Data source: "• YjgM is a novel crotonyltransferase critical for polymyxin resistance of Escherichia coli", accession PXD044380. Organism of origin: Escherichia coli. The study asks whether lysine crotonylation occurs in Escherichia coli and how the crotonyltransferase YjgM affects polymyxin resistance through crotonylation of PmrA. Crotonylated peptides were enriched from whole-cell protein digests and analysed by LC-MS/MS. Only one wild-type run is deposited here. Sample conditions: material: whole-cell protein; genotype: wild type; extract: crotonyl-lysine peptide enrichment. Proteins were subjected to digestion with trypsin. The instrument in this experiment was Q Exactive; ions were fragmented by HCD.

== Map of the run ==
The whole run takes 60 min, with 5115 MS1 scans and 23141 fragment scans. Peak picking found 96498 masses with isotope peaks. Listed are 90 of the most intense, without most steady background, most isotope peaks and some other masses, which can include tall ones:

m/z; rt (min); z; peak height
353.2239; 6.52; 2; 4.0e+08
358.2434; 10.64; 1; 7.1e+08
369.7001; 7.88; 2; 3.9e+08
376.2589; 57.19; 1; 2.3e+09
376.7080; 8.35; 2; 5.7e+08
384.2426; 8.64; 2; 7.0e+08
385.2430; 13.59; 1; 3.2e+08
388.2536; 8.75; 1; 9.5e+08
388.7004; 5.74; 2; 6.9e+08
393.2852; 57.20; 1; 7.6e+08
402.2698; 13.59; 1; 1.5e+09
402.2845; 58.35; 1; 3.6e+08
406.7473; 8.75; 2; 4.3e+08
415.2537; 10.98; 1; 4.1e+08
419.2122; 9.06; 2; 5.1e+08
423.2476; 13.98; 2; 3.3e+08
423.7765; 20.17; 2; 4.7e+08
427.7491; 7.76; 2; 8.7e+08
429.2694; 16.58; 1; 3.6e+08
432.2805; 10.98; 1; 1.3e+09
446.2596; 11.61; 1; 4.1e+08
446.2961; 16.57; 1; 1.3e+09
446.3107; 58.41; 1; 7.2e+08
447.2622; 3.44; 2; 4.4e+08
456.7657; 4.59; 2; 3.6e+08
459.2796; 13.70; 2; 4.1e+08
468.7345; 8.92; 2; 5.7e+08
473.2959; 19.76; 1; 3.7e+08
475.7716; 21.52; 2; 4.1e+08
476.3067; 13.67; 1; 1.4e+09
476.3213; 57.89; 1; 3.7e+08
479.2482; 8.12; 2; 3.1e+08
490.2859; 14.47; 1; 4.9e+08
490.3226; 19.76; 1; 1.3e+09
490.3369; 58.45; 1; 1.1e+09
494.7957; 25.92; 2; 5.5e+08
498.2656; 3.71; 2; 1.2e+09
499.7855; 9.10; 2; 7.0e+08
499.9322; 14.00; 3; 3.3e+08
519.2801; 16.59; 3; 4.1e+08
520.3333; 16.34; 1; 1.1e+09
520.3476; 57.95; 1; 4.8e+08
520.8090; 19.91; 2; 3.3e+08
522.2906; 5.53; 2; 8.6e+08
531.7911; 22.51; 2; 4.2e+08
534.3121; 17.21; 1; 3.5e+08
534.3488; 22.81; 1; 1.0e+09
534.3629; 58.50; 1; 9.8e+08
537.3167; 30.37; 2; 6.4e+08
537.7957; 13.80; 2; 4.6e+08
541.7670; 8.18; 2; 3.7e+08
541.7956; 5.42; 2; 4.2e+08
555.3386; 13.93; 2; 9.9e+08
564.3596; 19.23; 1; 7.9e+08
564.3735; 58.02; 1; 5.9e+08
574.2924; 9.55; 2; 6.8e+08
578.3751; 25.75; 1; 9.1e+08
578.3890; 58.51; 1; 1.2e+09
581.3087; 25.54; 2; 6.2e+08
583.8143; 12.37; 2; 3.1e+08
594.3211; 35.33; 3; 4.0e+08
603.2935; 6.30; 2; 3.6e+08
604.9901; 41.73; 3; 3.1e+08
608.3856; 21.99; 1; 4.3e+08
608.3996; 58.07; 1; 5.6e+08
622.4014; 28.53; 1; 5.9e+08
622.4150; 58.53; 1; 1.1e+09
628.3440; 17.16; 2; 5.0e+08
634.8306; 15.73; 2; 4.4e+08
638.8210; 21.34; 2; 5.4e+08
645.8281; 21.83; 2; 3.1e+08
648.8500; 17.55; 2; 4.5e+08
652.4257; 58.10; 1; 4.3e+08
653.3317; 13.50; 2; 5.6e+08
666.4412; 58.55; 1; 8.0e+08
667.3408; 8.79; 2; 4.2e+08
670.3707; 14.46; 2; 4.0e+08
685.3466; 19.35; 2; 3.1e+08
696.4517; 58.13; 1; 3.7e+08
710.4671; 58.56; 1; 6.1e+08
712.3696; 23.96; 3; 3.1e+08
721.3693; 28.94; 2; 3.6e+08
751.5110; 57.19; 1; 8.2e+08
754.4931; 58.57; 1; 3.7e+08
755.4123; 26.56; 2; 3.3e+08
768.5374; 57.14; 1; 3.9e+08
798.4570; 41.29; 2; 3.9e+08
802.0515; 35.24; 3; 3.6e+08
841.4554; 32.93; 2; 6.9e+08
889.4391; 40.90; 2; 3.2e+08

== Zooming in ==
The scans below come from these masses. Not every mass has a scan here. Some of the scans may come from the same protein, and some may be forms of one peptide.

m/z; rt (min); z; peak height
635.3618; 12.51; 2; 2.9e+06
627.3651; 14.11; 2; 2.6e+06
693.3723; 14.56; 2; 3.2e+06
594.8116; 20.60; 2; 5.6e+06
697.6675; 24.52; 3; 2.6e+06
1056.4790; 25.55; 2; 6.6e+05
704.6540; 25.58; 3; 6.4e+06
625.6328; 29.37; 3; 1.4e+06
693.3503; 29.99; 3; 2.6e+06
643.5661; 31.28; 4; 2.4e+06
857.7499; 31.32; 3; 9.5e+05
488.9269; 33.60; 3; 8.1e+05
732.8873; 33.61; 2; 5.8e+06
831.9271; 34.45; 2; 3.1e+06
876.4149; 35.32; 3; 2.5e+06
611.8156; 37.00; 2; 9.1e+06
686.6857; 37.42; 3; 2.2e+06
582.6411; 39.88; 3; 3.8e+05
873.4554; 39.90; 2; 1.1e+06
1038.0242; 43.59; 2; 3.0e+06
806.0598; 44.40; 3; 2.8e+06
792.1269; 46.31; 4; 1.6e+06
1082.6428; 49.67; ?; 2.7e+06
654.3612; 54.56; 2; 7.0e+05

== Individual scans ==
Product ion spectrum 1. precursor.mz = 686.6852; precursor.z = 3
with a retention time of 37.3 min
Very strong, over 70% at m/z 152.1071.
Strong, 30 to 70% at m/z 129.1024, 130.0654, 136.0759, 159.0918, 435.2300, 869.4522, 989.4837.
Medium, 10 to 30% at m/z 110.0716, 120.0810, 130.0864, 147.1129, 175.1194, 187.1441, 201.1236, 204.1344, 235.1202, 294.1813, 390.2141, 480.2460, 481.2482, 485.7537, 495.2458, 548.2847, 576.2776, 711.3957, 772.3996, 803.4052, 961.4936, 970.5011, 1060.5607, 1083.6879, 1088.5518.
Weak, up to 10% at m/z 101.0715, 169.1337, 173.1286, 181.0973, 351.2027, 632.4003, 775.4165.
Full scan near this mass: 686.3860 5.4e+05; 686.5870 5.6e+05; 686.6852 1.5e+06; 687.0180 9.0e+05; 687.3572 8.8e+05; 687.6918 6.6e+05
Assigned peaks: y1 147.1129, y2 204.1344, y3 390.2141, y5 576.2776, y6 772.3996, y7 869.4522, y7²⁺ 435.2300, y8 970.5011, y8²⁺ 485.7537, b4 548.2847, b7 803.4052, b8 989.4837, b8²⁺ 495.2458, b9 1088.5518, y1-H2O 129.1024, y1-NH3 130.0864, a8 961.4936, a9 1060.5607, VT-CO internal 173.1286, VT internal 201.1236, PK[+68.0262] internal 294.1813, PK[+68.0262]G internal 351.2027, PK[+68.0262]GE internal 480.2460, Y immonium 136.0759, W immonium 159.0918
Ranking:
- YDLRPSAWVTPK[+68.0262]GEWGK - near certain, 99%
From: Glucans biosynthesis protein G (mdoG, P33136)

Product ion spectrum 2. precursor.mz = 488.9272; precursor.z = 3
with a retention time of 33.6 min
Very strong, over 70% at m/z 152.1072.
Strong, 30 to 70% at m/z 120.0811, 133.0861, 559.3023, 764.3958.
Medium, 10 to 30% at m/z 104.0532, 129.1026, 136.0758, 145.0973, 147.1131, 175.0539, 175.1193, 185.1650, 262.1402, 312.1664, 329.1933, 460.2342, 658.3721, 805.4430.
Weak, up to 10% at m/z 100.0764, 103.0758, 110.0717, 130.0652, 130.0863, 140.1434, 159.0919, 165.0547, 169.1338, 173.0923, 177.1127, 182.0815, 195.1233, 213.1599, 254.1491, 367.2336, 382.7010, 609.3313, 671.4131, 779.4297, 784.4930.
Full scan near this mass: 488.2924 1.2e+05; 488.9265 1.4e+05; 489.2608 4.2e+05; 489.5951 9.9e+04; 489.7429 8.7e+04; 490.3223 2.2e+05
Assigned peaks: y1 175.1193, y3 329.1933, y4 460.2342, y5 559.3023, y6 658.3721, y7 805.4430, b2 173.0923, y3-NH3 312.1664, a2 145.0973, M immonium 104.0532, F immonium 120.0811, Y immonium 136.0758
Ranking:
- ATGAYK[+68.0262]FVVMPGR - near certain, 99%
From: Glucans biosynthesis protein G (mdoG, P33136)

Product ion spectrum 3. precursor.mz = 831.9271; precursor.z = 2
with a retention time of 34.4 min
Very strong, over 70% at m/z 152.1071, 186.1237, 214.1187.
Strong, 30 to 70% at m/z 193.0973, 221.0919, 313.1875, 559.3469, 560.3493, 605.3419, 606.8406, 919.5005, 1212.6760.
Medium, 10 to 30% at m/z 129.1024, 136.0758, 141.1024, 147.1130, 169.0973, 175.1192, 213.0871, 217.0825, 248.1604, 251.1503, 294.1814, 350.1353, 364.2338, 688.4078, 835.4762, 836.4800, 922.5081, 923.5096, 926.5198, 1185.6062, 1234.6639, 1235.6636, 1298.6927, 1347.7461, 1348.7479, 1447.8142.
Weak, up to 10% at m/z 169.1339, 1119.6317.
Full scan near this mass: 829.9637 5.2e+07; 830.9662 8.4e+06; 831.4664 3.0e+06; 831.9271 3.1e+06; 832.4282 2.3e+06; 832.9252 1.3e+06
Assigned peaks: y1 175.1192, y5 605.3419, y8 919.5005, y10 1212.6760, y10²⁺ 606.8406, b2 221.0919, b3 350.1353, a2 193.0973, Y immonium 136.0758
Ranking:
- GYETPK[+68.0262]SNLPSVFR - very likely, 90%
From: Glucans biosynthesis protein G (mdoG, P33136)

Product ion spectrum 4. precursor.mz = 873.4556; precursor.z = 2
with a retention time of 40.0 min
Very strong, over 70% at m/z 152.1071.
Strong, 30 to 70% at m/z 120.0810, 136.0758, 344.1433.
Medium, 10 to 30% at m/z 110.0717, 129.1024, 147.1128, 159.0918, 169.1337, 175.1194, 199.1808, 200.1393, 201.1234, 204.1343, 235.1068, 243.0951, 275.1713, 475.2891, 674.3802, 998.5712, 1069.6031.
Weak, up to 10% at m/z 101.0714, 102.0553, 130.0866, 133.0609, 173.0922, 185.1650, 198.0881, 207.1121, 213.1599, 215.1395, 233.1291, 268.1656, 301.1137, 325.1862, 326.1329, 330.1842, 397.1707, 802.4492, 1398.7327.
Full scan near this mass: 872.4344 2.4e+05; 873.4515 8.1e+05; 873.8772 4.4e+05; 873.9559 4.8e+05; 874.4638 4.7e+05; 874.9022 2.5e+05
Assigned peaks: y1 147.1128, y2 204.1343, y3 275.1713, y5 475.2891, y7 674.3802, y8 802.4492, y9 998.5712, y10 1069.6031, y13 1398.7327, b2 235.1068, y1-H2O 129.1024, y1-NH3 130.0866, b3-H2O 330.1842, a2 207.1121, IDD internal 344.1433, Q immonium 101.0714, F immonium 120.0810
Ranking:
- FSIDDVAK[+68.0262]QAQSLAGK - very likely, 90%
From: Glucans biosynthesis protein G (mdoG, P33136)

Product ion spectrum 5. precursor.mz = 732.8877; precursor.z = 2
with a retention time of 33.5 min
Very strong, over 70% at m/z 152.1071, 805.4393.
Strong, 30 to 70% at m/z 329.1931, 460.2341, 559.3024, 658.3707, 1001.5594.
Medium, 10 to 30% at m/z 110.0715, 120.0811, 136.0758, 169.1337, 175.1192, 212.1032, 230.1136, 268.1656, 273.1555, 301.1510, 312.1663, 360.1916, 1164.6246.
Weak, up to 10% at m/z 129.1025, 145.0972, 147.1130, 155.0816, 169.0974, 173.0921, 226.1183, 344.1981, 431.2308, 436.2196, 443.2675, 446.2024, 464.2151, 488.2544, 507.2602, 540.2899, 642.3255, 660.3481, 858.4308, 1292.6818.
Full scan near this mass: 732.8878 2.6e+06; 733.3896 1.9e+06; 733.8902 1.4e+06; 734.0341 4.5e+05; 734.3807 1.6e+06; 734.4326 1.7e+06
The same neutral mass as scan 2, in a different charge state and at about the same time. The peaks in common include that scan's b2, y1, y3, y4, y5, y6 and y7.
Assigned peaks: y1 175.1192, y3 329.1931, y4 460.2341, y5 559.3024, y6 658.3707, y7 805.4393, y8 1001.5594, y9 1164.6246, y11 1292.6818, b2 173.0921, b3 230.1136, b4 301.1510, b5 464.2151, y3-NH3 312.1663, b2-H2O 155.0816, b3-H2O 212.1032, b5-H2O 446.2024, b6-H2O 642.3255, a2 145.0972, a4 273.1555, a5 436.2196, K[+68.0262]F internal 344.1981, YK[+68.0262] internal 360.1916, AYK[+68.0262] internal 431.2308, K[+68.0262]FV internal 443.2675, GAYK[+68.0262] internal 488.2544, YK[+68.0262]F internal 507.2602, F immonium 120.0811, Y immonium 136.0758
Ranking:
- ATGAYK[+68.0262]FVVMPGR - near certain, 99%
From: Glucans biosynthesis protein G (mdoG, P33136)

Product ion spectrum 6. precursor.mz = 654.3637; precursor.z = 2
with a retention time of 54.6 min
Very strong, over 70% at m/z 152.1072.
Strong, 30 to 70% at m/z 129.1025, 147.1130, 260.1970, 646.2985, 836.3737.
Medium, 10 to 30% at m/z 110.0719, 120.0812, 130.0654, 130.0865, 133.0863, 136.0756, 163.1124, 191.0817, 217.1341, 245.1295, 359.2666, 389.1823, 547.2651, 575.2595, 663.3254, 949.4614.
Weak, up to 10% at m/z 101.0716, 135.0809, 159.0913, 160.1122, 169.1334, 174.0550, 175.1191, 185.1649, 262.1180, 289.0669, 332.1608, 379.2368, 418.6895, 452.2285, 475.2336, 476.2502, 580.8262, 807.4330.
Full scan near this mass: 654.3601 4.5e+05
Assigned peaks: no assignments
Ranking: unidentified

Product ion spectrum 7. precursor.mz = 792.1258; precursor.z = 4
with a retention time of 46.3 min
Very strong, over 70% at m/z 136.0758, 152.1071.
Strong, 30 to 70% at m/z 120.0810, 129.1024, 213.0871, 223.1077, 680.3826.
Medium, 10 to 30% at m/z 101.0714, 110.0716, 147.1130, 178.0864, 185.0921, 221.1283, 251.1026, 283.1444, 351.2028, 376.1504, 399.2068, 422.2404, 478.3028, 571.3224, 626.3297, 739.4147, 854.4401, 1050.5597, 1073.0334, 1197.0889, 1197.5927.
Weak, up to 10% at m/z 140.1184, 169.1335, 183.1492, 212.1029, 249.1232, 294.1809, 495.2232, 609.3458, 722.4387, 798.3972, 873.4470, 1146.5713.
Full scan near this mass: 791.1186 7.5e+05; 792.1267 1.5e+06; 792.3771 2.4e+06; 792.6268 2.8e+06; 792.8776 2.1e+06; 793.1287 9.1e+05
Assigned peaks: y1 147.1130, y2 294.1809, y3 351.2028, y4 422.2404, y6 626.3297, y7 739.4147, y8 854.4401, y9 1050.5597, y15²⁺ 873.4470, y19²⁺ 1073.0334, y20²⁺ 1146.5713, y21²⁺ 1197.0889, y21³⁺ 798.3972, b2 251.1026, y1-H2O 129.1024, a2 223.1077, SP internal 185.0921, PD internal 213.0871, FT-CO internal 221.1283, FT internal 249.1232, PDY internal 376.1504, Q immonium 101.0714, H immonium 110.0716, F immonium 120.0810, Y immonium 136.0758, y21²⁺ isotope 1197.5927
Ranking:
- YSPDYFTFGDVQHDKDTVK[+68.0262]DLGFAGFK - near certain, 98%
From: Glucans biosynthesis protein G (mdoG, P33136)

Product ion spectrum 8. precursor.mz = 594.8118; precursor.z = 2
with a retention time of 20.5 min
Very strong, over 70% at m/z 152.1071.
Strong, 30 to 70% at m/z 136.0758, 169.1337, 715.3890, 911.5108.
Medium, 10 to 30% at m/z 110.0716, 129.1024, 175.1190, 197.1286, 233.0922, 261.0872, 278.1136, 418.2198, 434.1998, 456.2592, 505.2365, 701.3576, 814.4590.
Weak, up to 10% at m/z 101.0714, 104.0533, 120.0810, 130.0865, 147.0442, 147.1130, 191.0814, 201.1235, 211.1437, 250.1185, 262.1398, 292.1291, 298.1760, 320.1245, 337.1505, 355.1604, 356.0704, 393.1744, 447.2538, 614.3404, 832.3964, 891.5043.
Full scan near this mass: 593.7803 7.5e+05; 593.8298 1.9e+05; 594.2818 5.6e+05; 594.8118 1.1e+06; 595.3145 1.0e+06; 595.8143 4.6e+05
Assigned peaks: y1 175.1190, y3 418.2198, y4 614.3404, y5 715.3890, y6 814.4590, y7 911.5108, y7²⁺ 456.2592, b2 278.1136, y7-H2O²⁺ 447.2538, b2-NH3 261.0872, a2 250.1185, PV-CO internal 169.1337, PV internal 197.1286, VT internal 201.1235, TK[+68.0262] internal 298.1760, Y immonium 136.0758
Ranking:
- YNPVTK[+68.0262]GWR - near certain, 99%
From: Glucans biosynthesis protein G (mdoG, P33136)

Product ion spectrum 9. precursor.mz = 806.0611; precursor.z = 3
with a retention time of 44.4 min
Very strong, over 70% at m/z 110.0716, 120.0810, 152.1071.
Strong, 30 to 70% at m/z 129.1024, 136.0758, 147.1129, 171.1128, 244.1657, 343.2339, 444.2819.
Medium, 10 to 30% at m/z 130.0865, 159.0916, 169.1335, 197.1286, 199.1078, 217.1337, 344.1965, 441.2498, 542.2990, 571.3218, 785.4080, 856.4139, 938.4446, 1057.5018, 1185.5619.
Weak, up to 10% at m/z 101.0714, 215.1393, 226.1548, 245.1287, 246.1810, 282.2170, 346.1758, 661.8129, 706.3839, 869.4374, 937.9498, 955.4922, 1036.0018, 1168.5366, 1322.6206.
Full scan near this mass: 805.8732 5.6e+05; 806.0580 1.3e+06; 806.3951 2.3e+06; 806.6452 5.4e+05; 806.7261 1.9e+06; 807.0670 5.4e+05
Assigned peaks: y1 147.1129, y2 246.1810, y3 343.2339, y4 444.2819, y6 706.3839, y7 869.4374, y9 1057.5018, y10 1185.5619, y11 1322.6206, y11²⁺ 661.8129, y15²⁺ 937.9498, y16²⁺ 1036.0018, b2 199.1078, b3 346.1758, b4 542.2990, y1-H2O 129.1024, y1-NH3 130.0865, y10-NH3 1168.5366, a2 171.1128, PV-CO internal 169.1335, PV internal 197.1286, PF-CO internal 217.1337, PF internal 245.1287, FK[+68.0262] internal 344.1965, PFK[+68.0262] internal 441.2498, Q immonium 101.0714, H immonium 110.0716, F immonium 120.0810, Y immonium 136.0758, y15²⁺ isotope 938.4446
Ranking:
- TPFK[+68.0262]LEFYHQGMYFDTPVK - near certain, 99%
From: Glucans biosynthesis protein G (mdoG, P33136)

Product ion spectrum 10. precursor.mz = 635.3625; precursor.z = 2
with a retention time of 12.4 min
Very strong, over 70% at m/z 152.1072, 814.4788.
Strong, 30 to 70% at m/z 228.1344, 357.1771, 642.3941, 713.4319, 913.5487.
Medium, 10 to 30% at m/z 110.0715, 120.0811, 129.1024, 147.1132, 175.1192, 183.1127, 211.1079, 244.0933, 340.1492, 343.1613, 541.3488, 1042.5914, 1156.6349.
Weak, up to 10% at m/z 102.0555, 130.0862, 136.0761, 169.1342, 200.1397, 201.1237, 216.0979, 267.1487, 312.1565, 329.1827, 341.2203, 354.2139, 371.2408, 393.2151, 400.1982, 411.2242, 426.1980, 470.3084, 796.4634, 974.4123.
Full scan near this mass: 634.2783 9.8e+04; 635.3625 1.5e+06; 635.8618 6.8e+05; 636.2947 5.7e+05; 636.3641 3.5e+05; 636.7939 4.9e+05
Assigned peaks: y1 175.1192, y2 371.2408, y3 470.3084, y4 541.3488, y5 642.3941, y6 713.4319, y7 814.4788, y8 913.5487, y9 1042.5914, y10 1156.6349, b2 228.1344, b3 357.1771, y2-NH3 354.2139, y7-H2O 796.4634, b2-NH3 211.1079, b3-NH3 340.1492, a2 200.1397, a3 329.1827, VT-H2O internal 183.1127, VT internal 201.1237, NE-CO internal 216.0979, NE internal 244.0933, NEV internal 343.1613, E immonium 102.0555
Ranking:
- INEVTATAVK[+68.0262]R - near certain, 99%
From: Glucans biosynthesis protein G (mdoG, P33136)

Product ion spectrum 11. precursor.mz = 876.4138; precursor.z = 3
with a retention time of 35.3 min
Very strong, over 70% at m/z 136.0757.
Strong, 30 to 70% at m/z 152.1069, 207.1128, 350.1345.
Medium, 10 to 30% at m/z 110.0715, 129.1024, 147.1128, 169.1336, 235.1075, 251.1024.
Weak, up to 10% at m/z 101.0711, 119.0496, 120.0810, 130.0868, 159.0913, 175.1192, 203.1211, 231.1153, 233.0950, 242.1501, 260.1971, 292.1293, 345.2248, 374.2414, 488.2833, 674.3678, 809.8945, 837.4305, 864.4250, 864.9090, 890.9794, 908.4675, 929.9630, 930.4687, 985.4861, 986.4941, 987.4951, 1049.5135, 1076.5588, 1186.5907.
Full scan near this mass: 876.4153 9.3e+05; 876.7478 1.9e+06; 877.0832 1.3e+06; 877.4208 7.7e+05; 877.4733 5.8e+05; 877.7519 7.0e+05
Assigned peaks: y1 147.1128, y2 260.1971, y3 374.2414, y4 488.2833, y5 674.3678, y6 837.4305, y7 908.4675, y14²⁺ 929.9630, b2 235.1075, b3 350.1345, y1-H2O 129.1024, y1-NH3 130.0868, y13-H2O²⁺ 864.4250, y13-NH3²⁺ 864.9090, y15-NH3²⁺ 985.4861, y16-NH3²⁺ 1049.5135, a2 207.1128, QI internal 242.1501, YQ internal 292.1293, Q immonium 101.0711, H immonium 110.0715, F immonium 120.0810, Y immonium 136.0757, W immonium 159.0913, y14²⁺ isotope 930.4687
Ranking:
- YADYQQIQFNHDK[+68.0262]AYWNNLK - near certain, 99%
From: Glucans biosynthesis protein G (mdoG, P33136)

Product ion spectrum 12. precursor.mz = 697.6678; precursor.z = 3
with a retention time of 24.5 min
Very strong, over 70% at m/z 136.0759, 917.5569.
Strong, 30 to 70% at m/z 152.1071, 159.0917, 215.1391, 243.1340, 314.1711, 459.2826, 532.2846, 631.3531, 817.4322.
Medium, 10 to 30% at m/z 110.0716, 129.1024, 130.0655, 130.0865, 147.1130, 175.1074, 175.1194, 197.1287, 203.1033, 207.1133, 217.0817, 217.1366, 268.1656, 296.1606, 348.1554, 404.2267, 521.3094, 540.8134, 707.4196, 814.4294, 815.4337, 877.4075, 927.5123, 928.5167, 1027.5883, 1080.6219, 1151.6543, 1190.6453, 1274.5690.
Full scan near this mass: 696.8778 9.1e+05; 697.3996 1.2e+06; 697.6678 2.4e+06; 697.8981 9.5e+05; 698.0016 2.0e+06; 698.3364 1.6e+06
Assigned peaks: y1 175.1194, y3 404.2267, y4 532.2846, y5 631.3531, y6 817.4322, b7 877.4075, b11 1274.5690, a2 217.0817, H immonium 110.0716, W immonium 159.0917
Ranking:
- DEDK[+68.0262]LHAPDNAWVQQTR - very likely, 90%
From: Glucans biosynthesis protein G (mdoG, P33136)

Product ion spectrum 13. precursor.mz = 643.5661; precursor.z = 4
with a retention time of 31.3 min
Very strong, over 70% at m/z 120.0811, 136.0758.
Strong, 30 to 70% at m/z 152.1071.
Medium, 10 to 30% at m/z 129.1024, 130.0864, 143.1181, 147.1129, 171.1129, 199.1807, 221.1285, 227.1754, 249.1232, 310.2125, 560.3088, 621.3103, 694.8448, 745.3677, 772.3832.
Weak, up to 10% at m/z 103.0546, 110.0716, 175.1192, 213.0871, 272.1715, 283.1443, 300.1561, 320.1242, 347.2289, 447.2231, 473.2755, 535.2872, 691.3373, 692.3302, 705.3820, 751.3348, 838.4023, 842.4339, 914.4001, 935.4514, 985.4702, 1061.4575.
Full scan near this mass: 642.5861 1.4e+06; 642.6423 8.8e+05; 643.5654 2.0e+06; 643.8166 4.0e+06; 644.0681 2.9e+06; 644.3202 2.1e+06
Assigned peaks: y1 147.1129, y3 347.2289, y6 705.3820, y7 842.4339, y9²⁺ 535.2872, y11²⁺ 621.3103, y12²⁺ 694.8448, y13²⁺ 745.3677, b2 310.2125, b3 473.2755, b4 560.3088, b6 772.3832, b7 935.4514, y1-H2O 129.1024, y1-NH3 130.0864, PD internal 213.0871, FT-CO internal 221.1285, FT internal 249.1232, FGD internal 320.1242, K[+68.0262]YS internal 447.2231, H immonium 110.0716, F immonium 120.0811, Y immonium 136.0758
Ranking:
- IK[+68.0262]YSPDYFTFGDVQHDKDTVK - near certain, 99%
From: Glucans biosynthesis protein G (mdoG, P33136)

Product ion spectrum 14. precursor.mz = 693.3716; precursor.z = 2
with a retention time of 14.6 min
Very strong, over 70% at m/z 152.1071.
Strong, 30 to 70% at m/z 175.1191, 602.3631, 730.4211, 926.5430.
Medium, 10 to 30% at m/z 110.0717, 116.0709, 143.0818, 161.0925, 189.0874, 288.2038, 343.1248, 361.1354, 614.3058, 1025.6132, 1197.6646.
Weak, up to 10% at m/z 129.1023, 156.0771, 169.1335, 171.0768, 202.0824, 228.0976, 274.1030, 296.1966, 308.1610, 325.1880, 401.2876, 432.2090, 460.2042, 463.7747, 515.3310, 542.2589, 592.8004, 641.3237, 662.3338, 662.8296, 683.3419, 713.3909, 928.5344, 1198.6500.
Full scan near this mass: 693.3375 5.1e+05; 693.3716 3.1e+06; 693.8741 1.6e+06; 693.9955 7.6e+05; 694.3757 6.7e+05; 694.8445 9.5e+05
Assigned peaks: y1 175.1191, y2 288.2038, y3 401.2876, y4 515.3310, y5 602.3631, y6 730.4211, y7 926.5430, y7²⁺ 463.7747, y8 1025.6132, y10 1197.6646, b2 189.0874, b4 361.1354, b5 460.2042, y6-NH3 713.3909, b2-H2O 171.0768, b3-H2O 228.0976, b4-H2O 343.1248, a2 161.0925, a5 432.2090, SN internal 202.0824, TGD internal 274.1030, VK[+68.0262] internal 296.1966, K[+68.0262]Q internal 325.1880
Ranking:
- STGDVK[+68.0262]QSNLIR - near certain, 99%
From: Glucans biosynthesis protein G (mdoG, P33136)

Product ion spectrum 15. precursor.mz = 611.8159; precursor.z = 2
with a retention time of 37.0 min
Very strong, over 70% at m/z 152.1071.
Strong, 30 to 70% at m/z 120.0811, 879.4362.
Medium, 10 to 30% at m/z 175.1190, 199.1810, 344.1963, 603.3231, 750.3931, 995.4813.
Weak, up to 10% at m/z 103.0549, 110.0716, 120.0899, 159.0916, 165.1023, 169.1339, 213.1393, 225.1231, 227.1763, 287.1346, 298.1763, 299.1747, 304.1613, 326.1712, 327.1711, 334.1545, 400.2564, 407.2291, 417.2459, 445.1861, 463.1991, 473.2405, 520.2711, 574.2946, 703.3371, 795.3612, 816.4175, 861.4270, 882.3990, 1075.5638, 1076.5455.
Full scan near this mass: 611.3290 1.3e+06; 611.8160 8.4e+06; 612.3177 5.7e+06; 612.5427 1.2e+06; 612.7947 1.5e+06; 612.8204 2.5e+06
Assigned peaks: y1 175.1190, y2 304.1613, y3 417.2459, y4 603.3231, y5 750.3931, y6 879.4362, y7 1075.5638, b2 344.1963, b3 473.2405, y2-NH3 287.1346, y6-H2O 861.4270, b2-NH3 327.1711, K[+68.0262]E-CO internal 298.1763, K[+68.0262]E internal 326.1712, FW internal 334.1545, EFW-H2O internal 445.1861, EFW internal 463.1991, F immonium 120.0811, W immonium 159.0916
Ranking:
- FK[+68.0262]EFWIER - very likely, 90%
From: Glucans biosynthesis protein G (mdoG, P33136)

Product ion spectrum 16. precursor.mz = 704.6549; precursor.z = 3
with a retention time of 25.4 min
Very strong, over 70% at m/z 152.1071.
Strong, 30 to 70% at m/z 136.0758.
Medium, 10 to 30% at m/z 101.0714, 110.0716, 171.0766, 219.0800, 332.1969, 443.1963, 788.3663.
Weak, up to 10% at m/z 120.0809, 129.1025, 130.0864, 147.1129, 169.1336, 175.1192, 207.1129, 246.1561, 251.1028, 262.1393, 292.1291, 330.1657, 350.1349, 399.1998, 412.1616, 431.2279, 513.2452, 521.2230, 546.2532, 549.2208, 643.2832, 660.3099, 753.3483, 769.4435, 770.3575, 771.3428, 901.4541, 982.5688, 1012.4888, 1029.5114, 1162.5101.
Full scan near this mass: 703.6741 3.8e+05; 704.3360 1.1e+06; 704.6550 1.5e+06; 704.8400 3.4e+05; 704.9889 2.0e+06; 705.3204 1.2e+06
Assigned peaks: y1 147.1129, y2 262.1393, y3 399.1998, y4 513.2452, y5 660.3099, y6 788.3663, y7 901.4541, y8 1029.5114, b3 443.1963, y1-H2O 129.1025, y1-NH3 130.0864, y5-NH3 643.2832, y6-H2O 770.3575, y6-NH3 771.3428, y8-NH3 1012.4888, a2 219.0800, YQ internal 292.1291, YAD internal 350.1349, K[+68.0262]YA internal 431.2279, K[+68.0262]YAD internal 546.2532, Q immonium 101.0714, H immonium 110.0716, F immonium 120.0809, Y immonium 136.0758
Ranking:
- DMK[+68.0262]YADYQQIQFNHDK - near certain, 99%
From: Glucans biosynthesis protein G (mdoG, P33136)

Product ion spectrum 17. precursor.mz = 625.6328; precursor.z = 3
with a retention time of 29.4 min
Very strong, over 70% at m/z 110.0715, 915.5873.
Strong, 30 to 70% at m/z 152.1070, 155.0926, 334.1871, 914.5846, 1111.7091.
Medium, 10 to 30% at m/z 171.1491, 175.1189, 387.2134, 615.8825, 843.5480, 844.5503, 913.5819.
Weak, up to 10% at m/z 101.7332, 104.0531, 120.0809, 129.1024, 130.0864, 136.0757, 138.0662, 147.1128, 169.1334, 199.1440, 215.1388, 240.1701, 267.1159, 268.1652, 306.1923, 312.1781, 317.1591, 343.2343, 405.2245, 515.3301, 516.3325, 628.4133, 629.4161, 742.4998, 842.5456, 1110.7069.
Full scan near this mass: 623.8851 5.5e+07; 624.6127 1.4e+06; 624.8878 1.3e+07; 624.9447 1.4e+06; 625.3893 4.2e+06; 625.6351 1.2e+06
Assigned peaks: no assignments
Ranking: unidentified

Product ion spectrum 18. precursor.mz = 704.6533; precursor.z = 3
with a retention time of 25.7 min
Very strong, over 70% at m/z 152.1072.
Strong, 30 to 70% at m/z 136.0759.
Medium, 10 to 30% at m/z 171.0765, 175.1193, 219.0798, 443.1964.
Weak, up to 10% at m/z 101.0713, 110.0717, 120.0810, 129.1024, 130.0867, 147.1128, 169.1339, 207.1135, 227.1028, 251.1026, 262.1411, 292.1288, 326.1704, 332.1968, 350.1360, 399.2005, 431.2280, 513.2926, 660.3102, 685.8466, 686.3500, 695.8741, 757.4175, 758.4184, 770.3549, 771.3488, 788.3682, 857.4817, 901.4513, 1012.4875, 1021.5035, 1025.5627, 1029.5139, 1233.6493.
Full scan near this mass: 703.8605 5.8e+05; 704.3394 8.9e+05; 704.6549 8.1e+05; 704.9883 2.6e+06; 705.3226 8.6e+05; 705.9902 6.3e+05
Same precursor as scan 16 and at about the same time. The peaks in common include that scan's b3, y1, y2, y3, y5, y6, y7 and y8.
Assigned peaks: y1 147.1128, y2 262.1411, y3 399.2005, y5 660.3102, y6 788.3682, y7 901.4513, y8 1029.5139, b3 443.1964, y1-H2O 129.1024, y1-NH3 130.0867, y6-H2O 770.3549, y6-NH3 771.3488, y8-NH3 1012.4875, a2 219.0798, YAD internal 350.1360, K[+68.0262]YA internal 431.2280, Q immonium 101.0713, H immonium 110.0717, F immonium 120.0810, Y immonium 136.0759
Ranking:
- DMK[+68.0262]YADYQQIQFNHDK - near certain, 99%
From: Glucans biosynthesis protein G (mdoG, P33136)

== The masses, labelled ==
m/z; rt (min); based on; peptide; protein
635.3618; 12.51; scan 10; INEVTATAVK[+68.0262]R; mdoG
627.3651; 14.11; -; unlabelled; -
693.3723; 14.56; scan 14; STGDVK[+68.0262]QSNLIR; mdoG
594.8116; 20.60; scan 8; YNPVTK[+68.0262]GWR; mdoG
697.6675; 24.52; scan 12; DEDK[+68.0262]LHAPDNAWVQQTR; mdoG
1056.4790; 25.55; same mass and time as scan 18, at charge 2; DMK[+68.0262]YADYQQIQFNHDK; mdoG
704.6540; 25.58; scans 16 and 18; DMK[+68.0262]YADYQQIQFNHDK; mdoG
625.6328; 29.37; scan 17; unlabelled; -
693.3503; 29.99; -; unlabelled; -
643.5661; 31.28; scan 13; IK[+68.0262]YSPDYFTFGDVQHDKDTVK; mdoG
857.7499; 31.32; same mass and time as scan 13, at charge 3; IK[+68.0262]YSPDYFTFGDVQHDKDTVK; mdoG
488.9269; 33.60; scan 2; ATGAYK[+68.0262]FVVMPGR; mdoG
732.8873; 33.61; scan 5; ATGAYK[+68.0262]FVVMPGR; mdoG
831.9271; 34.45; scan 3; GYETPK[+68.0262]SNLPSVFR; mdoG
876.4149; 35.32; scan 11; YADYQQIQFNHDK[+68.0262]AYWNNLK; mdoG
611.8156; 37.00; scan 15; FK[+68.0262]EFWIER; mdoG
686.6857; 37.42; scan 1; YDLRPSAWVTPK[+68.0262]GEWGK; mdoG
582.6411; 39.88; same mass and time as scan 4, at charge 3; FSIDDVAK[+68.0262]QAQSLAGK; mdoG
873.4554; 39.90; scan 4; FSIDDVAK[+68.0262]QAQSLAGK; mdoG
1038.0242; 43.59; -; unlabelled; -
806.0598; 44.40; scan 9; TPFK[+68.0262]LEFYHQGMYFDTPVK; mdoG
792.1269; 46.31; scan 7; YSPDYFTFGDVQHDKDTVK[+68.0262]DLGFAGFK; mdoG
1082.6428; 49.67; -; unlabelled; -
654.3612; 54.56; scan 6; unlabelled; -

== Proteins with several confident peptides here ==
- Scans 1, 2, 3, 4, 5, 7, 8, 9, 10, 11, 12, 13, 14, 15, 16 and 18: 14 peptides of Glucans biosynthesis protein G (mdoG, P33136). These scans cover residues 23-134, 188-195, 214-226, 329-345, 390-406, 408-419 and 464-472 of its 511 residues.